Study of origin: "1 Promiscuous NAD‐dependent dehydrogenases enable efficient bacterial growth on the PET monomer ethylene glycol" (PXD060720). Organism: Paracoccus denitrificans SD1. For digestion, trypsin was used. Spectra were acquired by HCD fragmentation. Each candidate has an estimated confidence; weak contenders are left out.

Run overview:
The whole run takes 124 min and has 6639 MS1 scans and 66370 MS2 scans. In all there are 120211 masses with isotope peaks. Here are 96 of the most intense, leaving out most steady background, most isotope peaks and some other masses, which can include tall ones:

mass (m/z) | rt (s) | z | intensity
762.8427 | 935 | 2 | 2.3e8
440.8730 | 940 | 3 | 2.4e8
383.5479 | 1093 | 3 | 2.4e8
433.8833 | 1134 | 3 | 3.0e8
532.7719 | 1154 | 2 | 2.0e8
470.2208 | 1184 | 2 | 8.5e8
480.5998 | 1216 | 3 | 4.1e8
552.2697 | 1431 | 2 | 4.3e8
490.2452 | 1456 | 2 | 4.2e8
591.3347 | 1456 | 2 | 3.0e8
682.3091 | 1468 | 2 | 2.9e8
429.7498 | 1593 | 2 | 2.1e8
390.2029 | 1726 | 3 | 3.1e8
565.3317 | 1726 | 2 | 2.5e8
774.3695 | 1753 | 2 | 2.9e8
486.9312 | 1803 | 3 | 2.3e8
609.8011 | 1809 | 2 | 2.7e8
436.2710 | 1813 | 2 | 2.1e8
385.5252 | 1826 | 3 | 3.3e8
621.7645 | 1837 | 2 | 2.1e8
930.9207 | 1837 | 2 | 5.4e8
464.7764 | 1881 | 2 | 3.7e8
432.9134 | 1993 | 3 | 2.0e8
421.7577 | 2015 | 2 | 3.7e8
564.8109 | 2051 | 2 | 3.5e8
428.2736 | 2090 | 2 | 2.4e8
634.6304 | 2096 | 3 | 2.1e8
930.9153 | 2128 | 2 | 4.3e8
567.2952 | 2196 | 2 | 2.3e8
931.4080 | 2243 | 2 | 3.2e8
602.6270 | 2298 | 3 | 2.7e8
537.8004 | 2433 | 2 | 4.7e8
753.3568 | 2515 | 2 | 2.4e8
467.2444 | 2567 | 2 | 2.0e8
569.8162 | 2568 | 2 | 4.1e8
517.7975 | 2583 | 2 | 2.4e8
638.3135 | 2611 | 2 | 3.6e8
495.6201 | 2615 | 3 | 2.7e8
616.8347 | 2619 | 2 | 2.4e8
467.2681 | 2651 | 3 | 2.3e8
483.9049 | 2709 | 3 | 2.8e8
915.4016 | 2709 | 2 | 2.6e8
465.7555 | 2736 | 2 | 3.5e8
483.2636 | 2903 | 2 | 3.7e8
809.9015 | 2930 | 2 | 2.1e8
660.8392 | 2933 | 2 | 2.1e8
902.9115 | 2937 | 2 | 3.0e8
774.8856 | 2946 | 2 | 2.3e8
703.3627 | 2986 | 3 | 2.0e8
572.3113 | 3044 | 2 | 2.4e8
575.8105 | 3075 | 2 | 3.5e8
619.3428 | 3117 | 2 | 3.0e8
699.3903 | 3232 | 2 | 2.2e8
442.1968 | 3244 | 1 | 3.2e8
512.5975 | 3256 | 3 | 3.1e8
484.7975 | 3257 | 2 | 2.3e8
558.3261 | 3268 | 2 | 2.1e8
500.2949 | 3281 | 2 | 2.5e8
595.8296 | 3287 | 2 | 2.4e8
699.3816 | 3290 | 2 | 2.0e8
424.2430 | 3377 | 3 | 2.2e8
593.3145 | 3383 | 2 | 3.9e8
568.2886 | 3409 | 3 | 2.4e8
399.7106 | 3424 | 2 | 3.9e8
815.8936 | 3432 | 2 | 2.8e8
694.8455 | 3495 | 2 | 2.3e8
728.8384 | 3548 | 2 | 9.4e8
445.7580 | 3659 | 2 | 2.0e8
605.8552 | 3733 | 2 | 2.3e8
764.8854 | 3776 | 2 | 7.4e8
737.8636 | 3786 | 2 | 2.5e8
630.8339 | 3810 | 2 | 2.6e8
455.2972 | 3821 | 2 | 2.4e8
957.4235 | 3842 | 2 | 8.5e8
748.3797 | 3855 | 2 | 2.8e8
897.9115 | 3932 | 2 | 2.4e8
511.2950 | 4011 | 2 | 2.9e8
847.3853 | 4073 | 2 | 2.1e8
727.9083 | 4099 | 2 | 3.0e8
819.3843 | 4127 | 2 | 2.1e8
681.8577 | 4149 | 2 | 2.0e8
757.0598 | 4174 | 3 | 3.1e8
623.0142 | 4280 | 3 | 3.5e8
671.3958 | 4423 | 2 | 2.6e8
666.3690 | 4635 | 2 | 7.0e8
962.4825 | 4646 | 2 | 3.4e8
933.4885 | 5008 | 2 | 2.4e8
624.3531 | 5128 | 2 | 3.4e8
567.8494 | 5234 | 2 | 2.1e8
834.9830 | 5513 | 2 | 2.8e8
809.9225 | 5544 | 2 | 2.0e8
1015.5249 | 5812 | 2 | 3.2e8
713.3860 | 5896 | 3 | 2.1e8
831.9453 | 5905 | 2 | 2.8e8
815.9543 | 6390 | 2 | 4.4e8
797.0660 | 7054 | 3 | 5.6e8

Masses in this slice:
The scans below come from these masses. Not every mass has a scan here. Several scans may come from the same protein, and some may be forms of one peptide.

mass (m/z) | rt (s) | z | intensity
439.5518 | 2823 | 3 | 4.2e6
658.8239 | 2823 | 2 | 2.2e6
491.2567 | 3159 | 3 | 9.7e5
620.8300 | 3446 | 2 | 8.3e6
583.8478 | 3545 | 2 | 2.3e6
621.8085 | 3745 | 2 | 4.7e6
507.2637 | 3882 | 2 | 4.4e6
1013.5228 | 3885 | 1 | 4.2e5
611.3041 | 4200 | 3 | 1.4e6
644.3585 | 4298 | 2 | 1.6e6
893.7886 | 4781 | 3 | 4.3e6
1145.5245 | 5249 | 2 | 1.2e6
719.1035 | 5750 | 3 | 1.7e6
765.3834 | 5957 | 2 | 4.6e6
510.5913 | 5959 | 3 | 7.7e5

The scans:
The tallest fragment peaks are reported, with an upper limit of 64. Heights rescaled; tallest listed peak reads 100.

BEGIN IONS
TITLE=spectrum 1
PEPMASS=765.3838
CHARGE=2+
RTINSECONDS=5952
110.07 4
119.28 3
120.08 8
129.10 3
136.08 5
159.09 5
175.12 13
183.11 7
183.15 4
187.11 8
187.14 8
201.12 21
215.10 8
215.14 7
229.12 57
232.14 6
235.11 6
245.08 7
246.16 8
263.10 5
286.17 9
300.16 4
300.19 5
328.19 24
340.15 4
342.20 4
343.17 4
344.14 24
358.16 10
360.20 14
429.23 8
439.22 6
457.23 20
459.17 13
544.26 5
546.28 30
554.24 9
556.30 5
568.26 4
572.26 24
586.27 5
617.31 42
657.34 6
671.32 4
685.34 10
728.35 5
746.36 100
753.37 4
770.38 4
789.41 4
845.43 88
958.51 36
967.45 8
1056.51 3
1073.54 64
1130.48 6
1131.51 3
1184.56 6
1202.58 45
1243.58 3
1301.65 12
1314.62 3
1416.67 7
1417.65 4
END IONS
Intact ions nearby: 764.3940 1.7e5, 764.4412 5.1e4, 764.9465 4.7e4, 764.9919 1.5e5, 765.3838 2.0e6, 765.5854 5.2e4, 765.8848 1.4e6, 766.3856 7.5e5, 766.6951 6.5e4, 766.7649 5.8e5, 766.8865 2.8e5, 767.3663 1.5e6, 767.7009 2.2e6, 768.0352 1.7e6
Putative IDs:
1) LDVEDLVEAWNAR (0.99)
Protein: Metal-dependent carboxypeptidase (Pden_3700, A1B8C3)
Ions assigned: [(175.12, "y1"), (246.16, "y2"), (360.20, "y3"), (546.28, "y4"), (617.31, "y5"), (746.36, "y6"), (845.43, "y7"), (958.51, "y8"), (1073.54, "y9"), (1202.58, "y10"), (1301.65, "y11"), (1416.67, "y12"), (229.12, "b2"), (328.19, "b3"), (457.23, "b4"), (572.26, "b5"), (685.34, "b6"), (343.17, "y3-NH3"), (728.35, "y6-H2O"), (1056.51, "y9-NH3"), (1184.56, "y10-H2O"), (439.22, "b4-H2O"), (554.24, "b5-H2O"), (201.12, "a2"), (300.19, "a3"), (429.23, "a4"), (544.26, "a5"), (657.34, "a6"), (187.11, "int DV-CO"), (215.10, "int DV"), (245.08, "int ED"), (300.16, "int VEA"), (340.15, "int EDL-H2O"), (342.20, "int LVE"), (344.14, "int DVE"), (358.16, "int EDL"), (459.17, "int DVED"), (159.09, "W immonium")]

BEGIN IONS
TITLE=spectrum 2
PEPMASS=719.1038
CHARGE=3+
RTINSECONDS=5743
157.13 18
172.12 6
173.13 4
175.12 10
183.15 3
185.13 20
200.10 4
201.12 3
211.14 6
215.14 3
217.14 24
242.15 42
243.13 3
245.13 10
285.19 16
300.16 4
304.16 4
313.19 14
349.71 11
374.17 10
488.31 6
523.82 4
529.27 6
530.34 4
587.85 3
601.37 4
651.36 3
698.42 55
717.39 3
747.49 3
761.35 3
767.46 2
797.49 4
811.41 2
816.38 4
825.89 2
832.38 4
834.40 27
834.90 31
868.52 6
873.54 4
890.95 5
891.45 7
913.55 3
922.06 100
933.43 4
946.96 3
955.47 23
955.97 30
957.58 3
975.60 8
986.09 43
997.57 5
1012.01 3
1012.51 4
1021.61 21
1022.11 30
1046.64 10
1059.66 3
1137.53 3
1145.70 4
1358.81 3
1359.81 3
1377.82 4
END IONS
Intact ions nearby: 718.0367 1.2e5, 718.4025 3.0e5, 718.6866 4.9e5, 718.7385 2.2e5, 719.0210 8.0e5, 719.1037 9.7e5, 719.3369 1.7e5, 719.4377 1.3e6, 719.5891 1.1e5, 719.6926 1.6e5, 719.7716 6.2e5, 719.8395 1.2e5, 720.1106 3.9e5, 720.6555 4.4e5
Putative IDs:
1) IAGAPLVRPLAVEAVPALLER (0.99)
Protein: Hemin-degrading family protein (Pden_4202, A1B9S2)
Ions assigned: [(175.12, "y1"), (304.16, "y2"), (601.37, "y5"), (698.42, "y6"), (349.71, "y6++"), (797.49, "y7"), (868.52, "y8"), (997.57, "y9"), (1377.82, "y13"), (767.46, "y14++"), (873.54, "y16++"), (922.06, "y17++"), (957.58, "y18++"), (986.09, "y19++"), (1021.61, "y20++"), (185.13, "b2"), (242.15, "b3"), (313.19, "b4"), (1059.66, "b11"), (530.34, "b11++"), (1358.81, "b14"), (1359.81, "y13-H2O"), (913.55, "y17-NH3++"), (157.13, "a2"), (285.19, "a4"), (183.15, "int PL-CO"), (200.10, "int AGA"), (211.14, "int PL"), (215.14, "int LE-CO"), (243.13, "int LE"), (300.16, "int AVE"), (1022.11, "y20++ 13C")]

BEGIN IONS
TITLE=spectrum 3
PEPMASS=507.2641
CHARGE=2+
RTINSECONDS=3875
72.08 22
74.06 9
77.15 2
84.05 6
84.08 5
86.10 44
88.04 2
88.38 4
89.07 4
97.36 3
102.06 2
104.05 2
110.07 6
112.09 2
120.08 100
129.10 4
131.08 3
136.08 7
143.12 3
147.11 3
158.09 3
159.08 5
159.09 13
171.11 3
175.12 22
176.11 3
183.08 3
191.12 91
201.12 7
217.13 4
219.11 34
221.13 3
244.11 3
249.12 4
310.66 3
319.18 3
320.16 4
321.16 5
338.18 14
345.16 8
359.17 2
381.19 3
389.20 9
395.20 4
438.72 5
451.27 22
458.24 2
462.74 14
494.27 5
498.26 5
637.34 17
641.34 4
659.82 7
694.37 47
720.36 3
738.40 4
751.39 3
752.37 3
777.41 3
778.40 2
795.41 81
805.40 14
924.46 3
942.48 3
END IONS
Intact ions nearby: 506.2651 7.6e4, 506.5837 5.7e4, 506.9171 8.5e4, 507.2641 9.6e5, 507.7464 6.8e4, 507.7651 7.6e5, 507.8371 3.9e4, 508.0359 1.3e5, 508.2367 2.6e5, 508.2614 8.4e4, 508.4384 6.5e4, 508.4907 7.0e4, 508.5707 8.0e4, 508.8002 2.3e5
Putative IDs:
1) AFTGWLYR (0.99)
Protein: Metal-dependent carboxypeptidase (Pden_3700, A1B8C3)
Ions assigned: [(175.12, "y1"), (338.18, "y2"), (451.27, "y3"), (637.34, "y4"), (319.18, "y4++"), (694.37, "y5"), (795.41, "y6"), (942.48, "y7"), (219.11, "b2"), (320.16, "b3"), (158.09, "y1-NH3"), (321.16, "y2-NH3"), (310.66, "y4-NH3++"), (777.41, "y6-H2O"), (389.20, "y6-H2O++"), (462.74, "y7-H2O++"), (359.17, "b4-H2O"), (191.12, "a2"), (498.26, "precursor-H2O++"), (131.08, "int TG-CO"), (159.08, "int TG"), (221.13, "int FT-CO"), (244.11, "int GW"), (249.12, "int FT"), (345.16, "int TGW"), (458.24, "int TGWL"), (74.06, "T immonium"), (86.10, "L/I immonium"), (112.09, "R-NH3 immonium"), (120.08, "F immonium"), (136.08, "Y immonium"), (159.09, "W immonium")]

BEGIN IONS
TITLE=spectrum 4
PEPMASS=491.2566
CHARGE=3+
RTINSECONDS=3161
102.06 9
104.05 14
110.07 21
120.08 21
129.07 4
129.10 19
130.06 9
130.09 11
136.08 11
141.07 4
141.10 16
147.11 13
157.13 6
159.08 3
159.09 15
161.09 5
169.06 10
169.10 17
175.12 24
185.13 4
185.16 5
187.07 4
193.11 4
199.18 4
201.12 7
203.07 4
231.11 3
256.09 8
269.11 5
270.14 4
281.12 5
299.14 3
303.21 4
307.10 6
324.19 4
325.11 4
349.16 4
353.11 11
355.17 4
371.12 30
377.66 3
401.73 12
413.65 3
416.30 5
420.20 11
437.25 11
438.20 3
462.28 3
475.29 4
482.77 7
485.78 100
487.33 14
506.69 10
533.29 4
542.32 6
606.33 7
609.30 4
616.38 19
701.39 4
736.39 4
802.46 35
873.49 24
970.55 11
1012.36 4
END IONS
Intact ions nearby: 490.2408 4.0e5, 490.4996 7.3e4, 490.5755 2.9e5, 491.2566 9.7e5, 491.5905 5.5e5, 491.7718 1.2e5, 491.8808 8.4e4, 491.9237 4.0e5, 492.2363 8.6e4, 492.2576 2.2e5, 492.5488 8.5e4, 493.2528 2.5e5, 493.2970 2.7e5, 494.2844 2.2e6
Putative IDs:
1) EGSDLPAWEALKR (0.99)
Protein: Hemin-degrading family protein (Pden_4202, A1B9S2)
Ions assigned: [(175.12, "y1"), (303.21, "y2"), (416.30, "y3"), (487.33, "y4"), (616.38, "y5"), (802.46, "y6"), (401.73, "y6++"), (873.49, "y7"), (437.25, "y7++"), (970.55, "y8"), (485.78, "y8++"), (542.32, "y9++"), (187.07, "b2"), (169.06, "b2-H2O"), (256.09, "b3-H2O"), (371.12, "b4-H2O"), (102.06, "a1"), (159.08, "a2"), (141.10, "int PA-CO"), (157.13, "int AL-CO"), (169.10, "int PA"), (185.13, "int AL"), (203.07, "int SD"), (159.09, "W immonium")]

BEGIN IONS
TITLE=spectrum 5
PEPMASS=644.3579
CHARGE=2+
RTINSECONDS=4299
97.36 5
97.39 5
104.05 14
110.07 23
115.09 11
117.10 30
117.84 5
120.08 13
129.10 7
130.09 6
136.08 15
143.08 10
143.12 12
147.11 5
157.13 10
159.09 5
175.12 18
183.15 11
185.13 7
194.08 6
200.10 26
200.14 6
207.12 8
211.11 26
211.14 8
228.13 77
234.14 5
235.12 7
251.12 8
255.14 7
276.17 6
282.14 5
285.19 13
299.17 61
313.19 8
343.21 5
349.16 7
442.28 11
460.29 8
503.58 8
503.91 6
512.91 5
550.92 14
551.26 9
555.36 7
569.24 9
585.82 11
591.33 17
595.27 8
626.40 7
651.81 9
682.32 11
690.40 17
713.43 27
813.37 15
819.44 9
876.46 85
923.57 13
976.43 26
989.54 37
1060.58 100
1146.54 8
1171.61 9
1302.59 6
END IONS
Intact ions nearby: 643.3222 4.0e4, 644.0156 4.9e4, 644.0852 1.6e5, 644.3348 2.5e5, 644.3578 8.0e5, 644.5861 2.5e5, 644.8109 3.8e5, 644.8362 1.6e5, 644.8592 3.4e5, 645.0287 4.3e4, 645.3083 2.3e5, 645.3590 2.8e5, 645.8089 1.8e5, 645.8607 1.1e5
Putative IDs:
1) VQALGEVMALTR (0.99)
Protein: Hemin-degrading family protein (Pden_4202, A1B9S2)
Ions assigned: [(175.12, "y1"), (276.17, "y2"), (460.29, "y4"), (591.33, "y5"), (690.40, "y6"), (819.44, "y7"), (876.46, "y8"), (989.54, "y9"), (1060.58, "y10"), (228.13, "b2"), (299.17, "b3"), (442.28, "y4-H2O"), (1171.61, "y11-NH3"), (585.82, "y11-H2O++"), (211.11, "b2-NH3"), (282.14, "b3-NH3"), (200.14, "a2"), (157.13, "int AL-CO"), (185.13, "int AL"), (200.10, "int QA"), (313.19, "int QAL"), (104.05, "M immonium")]

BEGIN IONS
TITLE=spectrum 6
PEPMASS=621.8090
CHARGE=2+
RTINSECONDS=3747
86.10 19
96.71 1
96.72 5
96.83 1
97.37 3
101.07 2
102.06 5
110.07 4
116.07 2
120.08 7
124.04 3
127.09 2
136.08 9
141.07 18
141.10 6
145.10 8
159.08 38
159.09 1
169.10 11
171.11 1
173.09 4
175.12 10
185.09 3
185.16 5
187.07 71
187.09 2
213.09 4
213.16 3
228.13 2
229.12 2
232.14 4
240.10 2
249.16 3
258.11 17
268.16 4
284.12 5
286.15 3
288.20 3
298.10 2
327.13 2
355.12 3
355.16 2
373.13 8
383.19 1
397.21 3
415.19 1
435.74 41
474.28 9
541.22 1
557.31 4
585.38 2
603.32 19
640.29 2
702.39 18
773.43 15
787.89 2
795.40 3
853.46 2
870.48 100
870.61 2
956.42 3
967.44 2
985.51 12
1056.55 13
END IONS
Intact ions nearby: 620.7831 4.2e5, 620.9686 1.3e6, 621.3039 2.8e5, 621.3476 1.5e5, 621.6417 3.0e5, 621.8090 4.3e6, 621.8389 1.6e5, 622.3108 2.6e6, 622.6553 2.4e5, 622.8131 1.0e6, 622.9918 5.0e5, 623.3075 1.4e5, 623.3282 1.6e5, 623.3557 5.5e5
Putative IDs:
1) GEADPAVEWLR (0.99)
Protein: Metal-dependent carboxypeptidase (Pden_3700, A1B8C3)
Ions assigned: [(175.12, "y1"), (288.20, "y2"), (474.28, "y3"), (603.32, "y4"), (702.39, "y5"), (773.43, "y6"), (870.48, "y7"), (435.74, "y7++"), (985.51, "y8"), (1056.55, "y9"), (187.07, "b2"), (258.11, "b3"), (373.13, "b4"), (541.22, "b6"), (640.29, "b7"), (853.46, "y7-NH3"), (240.10, "b3-H2O"), (355.12, "b4-H2O"), (159.08, "a2"), (141.10, "int PA-CO"), (169.10, "int PA"), (171.11, "int AV"), (185.09, "int DP-CO"), (213.09, "int DP"), (229.12, "int VE"), (268.16, "int PAV"), (284.12, "int ADP"), (355.16, "int ADPA"), (383.19, "int DPAV"), (397.21, "int PAVE"), (86.10, "L/I immonium"), (102.06, "E immonium"), (159.09, "W immonium")]

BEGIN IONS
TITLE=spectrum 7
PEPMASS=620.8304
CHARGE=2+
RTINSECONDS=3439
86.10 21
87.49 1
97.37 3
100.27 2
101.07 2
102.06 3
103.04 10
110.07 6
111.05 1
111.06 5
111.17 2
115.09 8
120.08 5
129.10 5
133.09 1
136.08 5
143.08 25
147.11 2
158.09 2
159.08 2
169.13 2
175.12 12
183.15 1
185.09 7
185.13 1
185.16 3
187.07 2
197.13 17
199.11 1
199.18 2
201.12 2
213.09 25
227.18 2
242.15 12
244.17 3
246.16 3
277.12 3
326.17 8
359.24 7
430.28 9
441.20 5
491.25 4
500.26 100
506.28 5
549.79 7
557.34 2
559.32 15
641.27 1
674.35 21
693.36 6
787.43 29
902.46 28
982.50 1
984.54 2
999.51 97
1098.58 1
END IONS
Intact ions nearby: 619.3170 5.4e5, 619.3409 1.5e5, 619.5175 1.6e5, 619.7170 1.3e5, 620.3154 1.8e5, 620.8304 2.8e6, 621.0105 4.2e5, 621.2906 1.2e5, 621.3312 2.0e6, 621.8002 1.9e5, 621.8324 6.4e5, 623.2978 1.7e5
Putative IDs:
1) AAVPDLDEALAR (0.99)
Protein: Metal-dependent carboxypeptidase (Pden_3700, A1B8C3)
Ions assigned: [(175.12, "y1"), (246.16, "y2"), (359.24, "y3"), (430.28, "y4"), (559.32, "y5"), (674.35, "y6"), (787.43, "y7"), (902.46, "y8"), (999.51, "y9"), (500.26, "y9++"), (1098.58, "y10"), (549.79, "y10++"), (143.08, "b2"), (242.15, "b3"), (158.09, "y1-NH3"), (491.25, "y9-H2O++"), (115.09, "a2"), (169.13, "int VP-CO"), (185.09, "int PD-CO"), (185.13, "int AL"), (197.13, "int VP"), (213.09, "int PD"), (326.17, "int PDL"), (441.20, "int PDLD"), (86.10, "L/I immonium"), (102.06, "E immonium")]

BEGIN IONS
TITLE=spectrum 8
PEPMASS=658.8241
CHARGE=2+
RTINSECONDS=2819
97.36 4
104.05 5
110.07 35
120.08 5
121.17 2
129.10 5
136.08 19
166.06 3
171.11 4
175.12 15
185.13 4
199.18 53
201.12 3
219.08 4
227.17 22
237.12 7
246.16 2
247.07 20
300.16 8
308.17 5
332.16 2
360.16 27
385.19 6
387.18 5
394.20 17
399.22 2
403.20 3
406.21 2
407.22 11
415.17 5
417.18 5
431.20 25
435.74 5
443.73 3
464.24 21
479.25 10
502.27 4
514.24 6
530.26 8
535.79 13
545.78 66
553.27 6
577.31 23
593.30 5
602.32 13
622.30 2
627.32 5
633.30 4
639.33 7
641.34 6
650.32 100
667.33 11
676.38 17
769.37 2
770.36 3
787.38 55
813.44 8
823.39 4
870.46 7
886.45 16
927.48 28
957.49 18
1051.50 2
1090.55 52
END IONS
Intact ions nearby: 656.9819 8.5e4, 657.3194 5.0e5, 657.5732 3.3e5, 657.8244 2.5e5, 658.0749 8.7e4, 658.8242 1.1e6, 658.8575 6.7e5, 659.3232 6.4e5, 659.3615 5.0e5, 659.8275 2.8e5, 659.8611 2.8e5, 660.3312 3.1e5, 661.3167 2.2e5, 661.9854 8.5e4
Putative IDs:
1) MDIAVHPFSSGR (0.98)
Protein: Metal-dependent carboxypeptidase (Pden_3700, A1B8C3)
Ions assigned: [(175.12, "y1"), (406.21, "y4"), (553.27, "y5"), (650.32, "y6"), (787.38, "y7"), (394.20, "y7++"), (886.45, "y8"), (443.73, "y8++"), (957.49, "y9"), (479.25, "y9++"), (535.79, "y10++"), (593.30, "y11++"), (247.07, "b2"), (360.16, "b3"), (431.20, "b4"), (530.26, "b5"), (667.33, "b6"), (633.30, "y6-NH3"), (769.37, "y7-H2O"), (770.36, "y7-NH3"), (385.19, "y7-H2O++"), (219.08, "a2"), (332.16, "a3"), (403.20, "a4"), (502.27, "a5"), (639.33, "a6"), (171.11, "int AV"), (185.13, "int IA"), (300.16, "int DIA"), (308.17, "int AVH"), (399.22, "int DIAV"), (104.05, "M immonium"), (110.07, "H immonium"), (120.08, "F immonium")]
Looks chimeric with: LIYGGHVISMAR, charge 2, m/z 658.86; its peaks: b2 227.17, y2 246.16, y5 577.31, b6 641.34, y6 676.38, y7 813.44, y8 870.46, y9 927.48, y10 1090.55

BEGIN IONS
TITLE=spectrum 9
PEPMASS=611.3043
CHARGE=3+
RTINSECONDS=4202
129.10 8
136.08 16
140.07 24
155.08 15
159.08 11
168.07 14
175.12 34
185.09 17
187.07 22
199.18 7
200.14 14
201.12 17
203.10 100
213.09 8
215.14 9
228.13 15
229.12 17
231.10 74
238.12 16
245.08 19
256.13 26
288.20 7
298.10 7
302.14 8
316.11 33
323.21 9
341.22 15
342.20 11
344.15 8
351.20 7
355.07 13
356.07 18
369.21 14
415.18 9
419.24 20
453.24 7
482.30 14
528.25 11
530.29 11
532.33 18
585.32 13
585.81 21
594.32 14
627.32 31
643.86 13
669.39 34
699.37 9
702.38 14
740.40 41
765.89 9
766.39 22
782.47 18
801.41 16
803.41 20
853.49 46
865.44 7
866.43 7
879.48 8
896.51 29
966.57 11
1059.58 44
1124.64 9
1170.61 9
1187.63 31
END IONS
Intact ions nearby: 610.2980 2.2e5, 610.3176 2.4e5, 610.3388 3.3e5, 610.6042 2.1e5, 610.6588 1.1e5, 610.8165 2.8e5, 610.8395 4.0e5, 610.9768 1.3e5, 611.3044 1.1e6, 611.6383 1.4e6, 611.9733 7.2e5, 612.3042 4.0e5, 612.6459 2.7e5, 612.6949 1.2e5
Putative IDs:
1) TEADEVQYNLHIMLR (0.99)
Protein: Metal-dependent carboxypeptidase (Pden_3700, A1B8C3)
Ions assigned: [(175.12, "y1"), (288.20, "y2"), (419.24, "y3"), (532.33, "y4"), (669.39, "y5"), (782.47, "y6"), (896.51, "y7"), (1059.58, "y8"), (530.29, "y8++"), (1187.63, "y9"), (594.32, "y9++"), (643.86, "y10++"), (765.89, "y12++"), (801.41, "y13++"), (231.10, "b2"), (302.14, "b3"), (1170.61, "y9-NH3"), (585.81, "y9-NH3++"), (699.37, "y11-H2O++"), (213.09, "b2-H2O"), (203.10, "a2"), (159.08, "int AD-CO"), (187.07, "int AD"), (200.14, "int VQ-CO"), (201.12, "int EV-CO"), (228.13, "int VQ"), (229.12, "int EV"), (245.08, "int DE"), (298.10, "int EAD-H2O"), (316.11, "int EAD"), (344.15, "int DEV"), (415.18, "int ADEV"), (528.25, "int YNLH"), (136.08, "Y immonium")]

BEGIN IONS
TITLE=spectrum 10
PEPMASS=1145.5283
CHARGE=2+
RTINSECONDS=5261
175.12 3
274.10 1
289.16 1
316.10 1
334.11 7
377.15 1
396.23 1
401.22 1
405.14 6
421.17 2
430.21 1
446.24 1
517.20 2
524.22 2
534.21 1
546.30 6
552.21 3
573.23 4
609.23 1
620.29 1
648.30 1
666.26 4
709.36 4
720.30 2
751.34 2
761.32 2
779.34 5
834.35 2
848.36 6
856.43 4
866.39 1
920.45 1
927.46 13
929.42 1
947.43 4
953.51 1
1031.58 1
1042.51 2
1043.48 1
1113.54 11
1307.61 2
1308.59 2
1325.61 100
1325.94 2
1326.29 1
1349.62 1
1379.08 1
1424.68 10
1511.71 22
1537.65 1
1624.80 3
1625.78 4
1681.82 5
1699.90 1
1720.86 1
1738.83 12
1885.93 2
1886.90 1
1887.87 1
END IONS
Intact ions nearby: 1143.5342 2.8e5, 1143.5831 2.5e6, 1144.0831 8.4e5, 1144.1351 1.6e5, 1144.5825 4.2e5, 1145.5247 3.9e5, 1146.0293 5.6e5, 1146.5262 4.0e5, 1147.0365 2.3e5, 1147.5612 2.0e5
Putative IDs:
1) MSDAFGGLSVPDADAFYGTVNR (0.99)
Protein: Metal-dependent carboxypeptidase (Pden_3700, A1B8C3)
Ions assigned: [(175.12, "y1"), (289.16, "y2"), (546.30, "y5"), (709.36, "y6"), (856.43, "y7"), (927.46, "y8"), (1042.51, "y9"), (1113.54, "y10"), (1325.61, "y12"), (1424.68, "y13"), (1511.71, "y14"), (1624.80, "y15"), (1681.82, "y16"), (1738.83, "y17"), (1885.93, "y18"), (334.11, "b3"), (405.14, "b4"), (552.21, "b5"), (609.23, "b6"), (666.26, "b7"), (779.34, "b8"), (1307.61, "y12-H2O"), (1308.59, "y12-NH3"), (316.10, "b3-H2O"), (534.21, "b5-H2O"), (761.32, "b8-H2O"), (848.36, "b9-H2O"), (947.43, "b10-H2O"), (377.15, "a4"), (524.22, "a5"), (751.34, "a8"), (274.10, "int SDA"), (421.17, "int SDAF")]

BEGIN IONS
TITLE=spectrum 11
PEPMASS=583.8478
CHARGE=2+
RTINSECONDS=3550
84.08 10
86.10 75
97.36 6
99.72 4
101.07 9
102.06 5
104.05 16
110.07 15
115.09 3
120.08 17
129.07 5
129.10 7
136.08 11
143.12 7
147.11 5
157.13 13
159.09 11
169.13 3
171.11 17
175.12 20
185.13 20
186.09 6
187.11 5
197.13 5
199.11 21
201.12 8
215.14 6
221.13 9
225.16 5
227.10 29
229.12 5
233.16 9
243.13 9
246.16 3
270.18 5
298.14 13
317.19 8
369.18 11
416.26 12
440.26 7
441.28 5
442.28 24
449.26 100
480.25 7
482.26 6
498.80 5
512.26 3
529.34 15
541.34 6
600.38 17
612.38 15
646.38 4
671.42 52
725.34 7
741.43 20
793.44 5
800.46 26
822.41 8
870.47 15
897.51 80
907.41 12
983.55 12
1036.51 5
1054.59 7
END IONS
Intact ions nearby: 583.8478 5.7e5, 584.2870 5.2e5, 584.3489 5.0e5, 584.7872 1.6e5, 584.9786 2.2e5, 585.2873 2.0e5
Putative IDs:
1) LGVPEAALVAAR (0.99)
Protein: Hemin-degrading family protein (Pden_4202, A1B9S2)
Ions assigned: [(175.12, "y1"), (246.16, "y2"), (317.19, "y3"), (416.26, "y4"), (529.34, "y5"), (600.38, "y6"), (671.42, "y7"), (800.46, "y8"), (897.51, "y9"), (449.26, "y9++"), (498.80, "y10++"), (171.11, "b2"), (270.18, "b3"), (440.26, "y9-H2O++"), (143.12, "a2"), (169.13, "int VP-CO"), (197.13, "int VP"), (199.11, "int PE-CO"), (227.10, "int PE"), (298.14, "int PEA"), (369.18, "int PEAA"), (482.26, "int PEAAL"), (86.10, "L/I immonium"), (102.06, "E immonium")]
Looks chimeric with: IALEEAVPLGR, charge 2, m/z 584.34; its peaks: b2 185.13, y4 442.28, y5 541.34, y6 612.38, y7 741.43, y8 870.47, y9 983.55, y10 1054.59

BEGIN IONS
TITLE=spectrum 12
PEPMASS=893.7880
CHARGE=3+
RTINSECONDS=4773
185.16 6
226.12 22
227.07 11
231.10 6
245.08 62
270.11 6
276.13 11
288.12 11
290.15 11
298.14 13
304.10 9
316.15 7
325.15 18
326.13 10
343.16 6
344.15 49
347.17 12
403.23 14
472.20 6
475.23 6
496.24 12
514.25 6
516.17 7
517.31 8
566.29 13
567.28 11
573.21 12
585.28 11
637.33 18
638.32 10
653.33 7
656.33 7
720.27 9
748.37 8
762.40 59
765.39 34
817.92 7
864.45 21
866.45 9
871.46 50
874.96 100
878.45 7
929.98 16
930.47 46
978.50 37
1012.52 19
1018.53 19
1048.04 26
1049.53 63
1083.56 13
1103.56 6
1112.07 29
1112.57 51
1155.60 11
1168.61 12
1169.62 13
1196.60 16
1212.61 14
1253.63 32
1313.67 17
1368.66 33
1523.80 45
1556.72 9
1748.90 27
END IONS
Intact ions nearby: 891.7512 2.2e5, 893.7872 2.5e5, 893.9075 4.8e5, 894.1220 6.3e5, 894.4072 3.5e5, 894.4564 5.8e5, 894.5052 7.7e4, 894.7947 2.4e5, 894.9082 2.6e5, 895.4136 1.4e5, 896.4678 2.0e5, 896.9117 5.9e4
Putative IDs:
1) EDVLGAAFQPQPLTGHFPQETQLR (0.99)
Protein: Metal-dependent carboxypeptidase (Pden_3700, A1B8C3)
Ions assigned: [(517.31, "y4"), (871.46, "y7"), (1018.53, "y8"), (1155.60, "y9"), (1212.61, "y10"), (1313.67, "y11"), (1523.80, "y13"), (762.40, "y13++"), (1748.90, "y15"), (874.96, "y15++"), (1012.52, "y17++"), (1048.04, "y18++"), (1083.56, "y19++"), (1112.07, "y20++"), (1168.61, "y21++"), (245.08, "b2"), (344.15, "b3"), (514.25, "b5"), (585.28, "b6"), (656.33, "b7"), (817.92, "y14-NH3++"), (929.98, "y16-H2O++"), (930.47, "y16-NH3++"), (1103.56, "y20-NH3++"), (227.07, "b2-H2O"), (326.13, "b3-H2O"), (496.24, "b5-H2O"), (567.28, "b6-H2O"), (316.15, "a3"), (226.12, "int QP"), (276.13, "int FQ"), (347.17, "int AFQ"), (1112.57, "y20++ 13C")]
Looks chimeric with: ETGMDGFANVQAYLDR, charge 2, m/z 893.91; its peaks: b2 231.10, b3 288.12, y2 290.15, y3 403.23, y4 566.29, y5 637.33, y6 765.39, y7 864.45, y8 978.50, y9 1049.53, y10 1196.60, y11 1253.63, y12 1368.66, y14 1556.72

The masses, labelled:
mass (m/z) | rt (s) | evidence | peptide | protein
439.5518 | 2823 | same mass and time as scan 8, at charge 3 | MDIAVHPFSSGR | Metal-dependent carboxypeptidase (A1B8C3)
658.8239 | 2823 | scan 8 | MDIAVHPFSSGR | Metal-dependent carboxypeptidase (A1B8C3)
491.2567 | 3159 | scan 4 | EGSDLPAWEALKR | Hemin-degrading family protein (A1B9S2)
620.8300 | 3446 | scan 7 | AAVPDLDEALAR | Metal-dependent carboxypeptidase (A1B8C3)
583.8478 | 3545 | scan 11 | LGVPEAALVAAR | Hemin-degrading family protein (A1B9S2)
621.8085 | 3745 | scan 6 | GEADPAVEWLR | Metal-dependent carboxypeptidase (A1B8C3)
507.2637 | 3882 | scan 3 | AFTGWLYR | Metal-dependent carboxypeptidase (A1B8C3)
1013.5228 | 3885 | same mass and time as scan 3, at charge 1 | AFTGWLYR | Metal-dependent carboxypeptidase (A1B8C3)
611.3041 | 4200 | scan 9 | TEADEVQYNLHIMLR | Metal-dependent carboxypeptidase (A1B8C3)
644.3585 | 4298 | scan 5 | VQALGEVMALTR | Hemin-degrading family protein (A1B9S2)
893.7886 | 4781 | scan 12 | EDVLGAAFQPQPLTGHFPQETQLR | Metal-dependent carboxypeptidase (A1B8C3)
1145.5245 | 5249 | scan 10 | MSDAFGGLSVPDADAFYGTVNR | Metal-dependent carboxypeptidase (A1B8C3)
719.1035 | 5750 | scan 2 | IAGAPLVRPLAVEAVPALLER | Hemin-degrading family protein (A1B9S2)
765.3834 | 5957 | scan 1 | LDVEDLVEAWNAR | Metal-dependent carboxypeptidase (A1B8C3)
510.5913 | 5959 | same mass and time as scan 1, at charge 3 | LDVEDLVEAWNAR | Metal-dependent carboxypeptidase (A1B8C3)

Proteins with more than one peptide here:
- Scans 1, 3, 6, 7, 8, 9, 10 and 12: 8 peptides of Metal-dependent carboxypeptidase (Pden_3700, A1B8C3). These scans cover residues 179-202, 220-231, 300-307, 309-330, 338-352, 364-376 and 425-447 of its 490 residues.
- Scans 2, 4, 5 and 11: 4 peptides of Hemin-degrading family protein (Pden_4202, A1B9S2). These scans cover residues 27-38, 57-68, 141-153 and 215-235 of its 346 residues.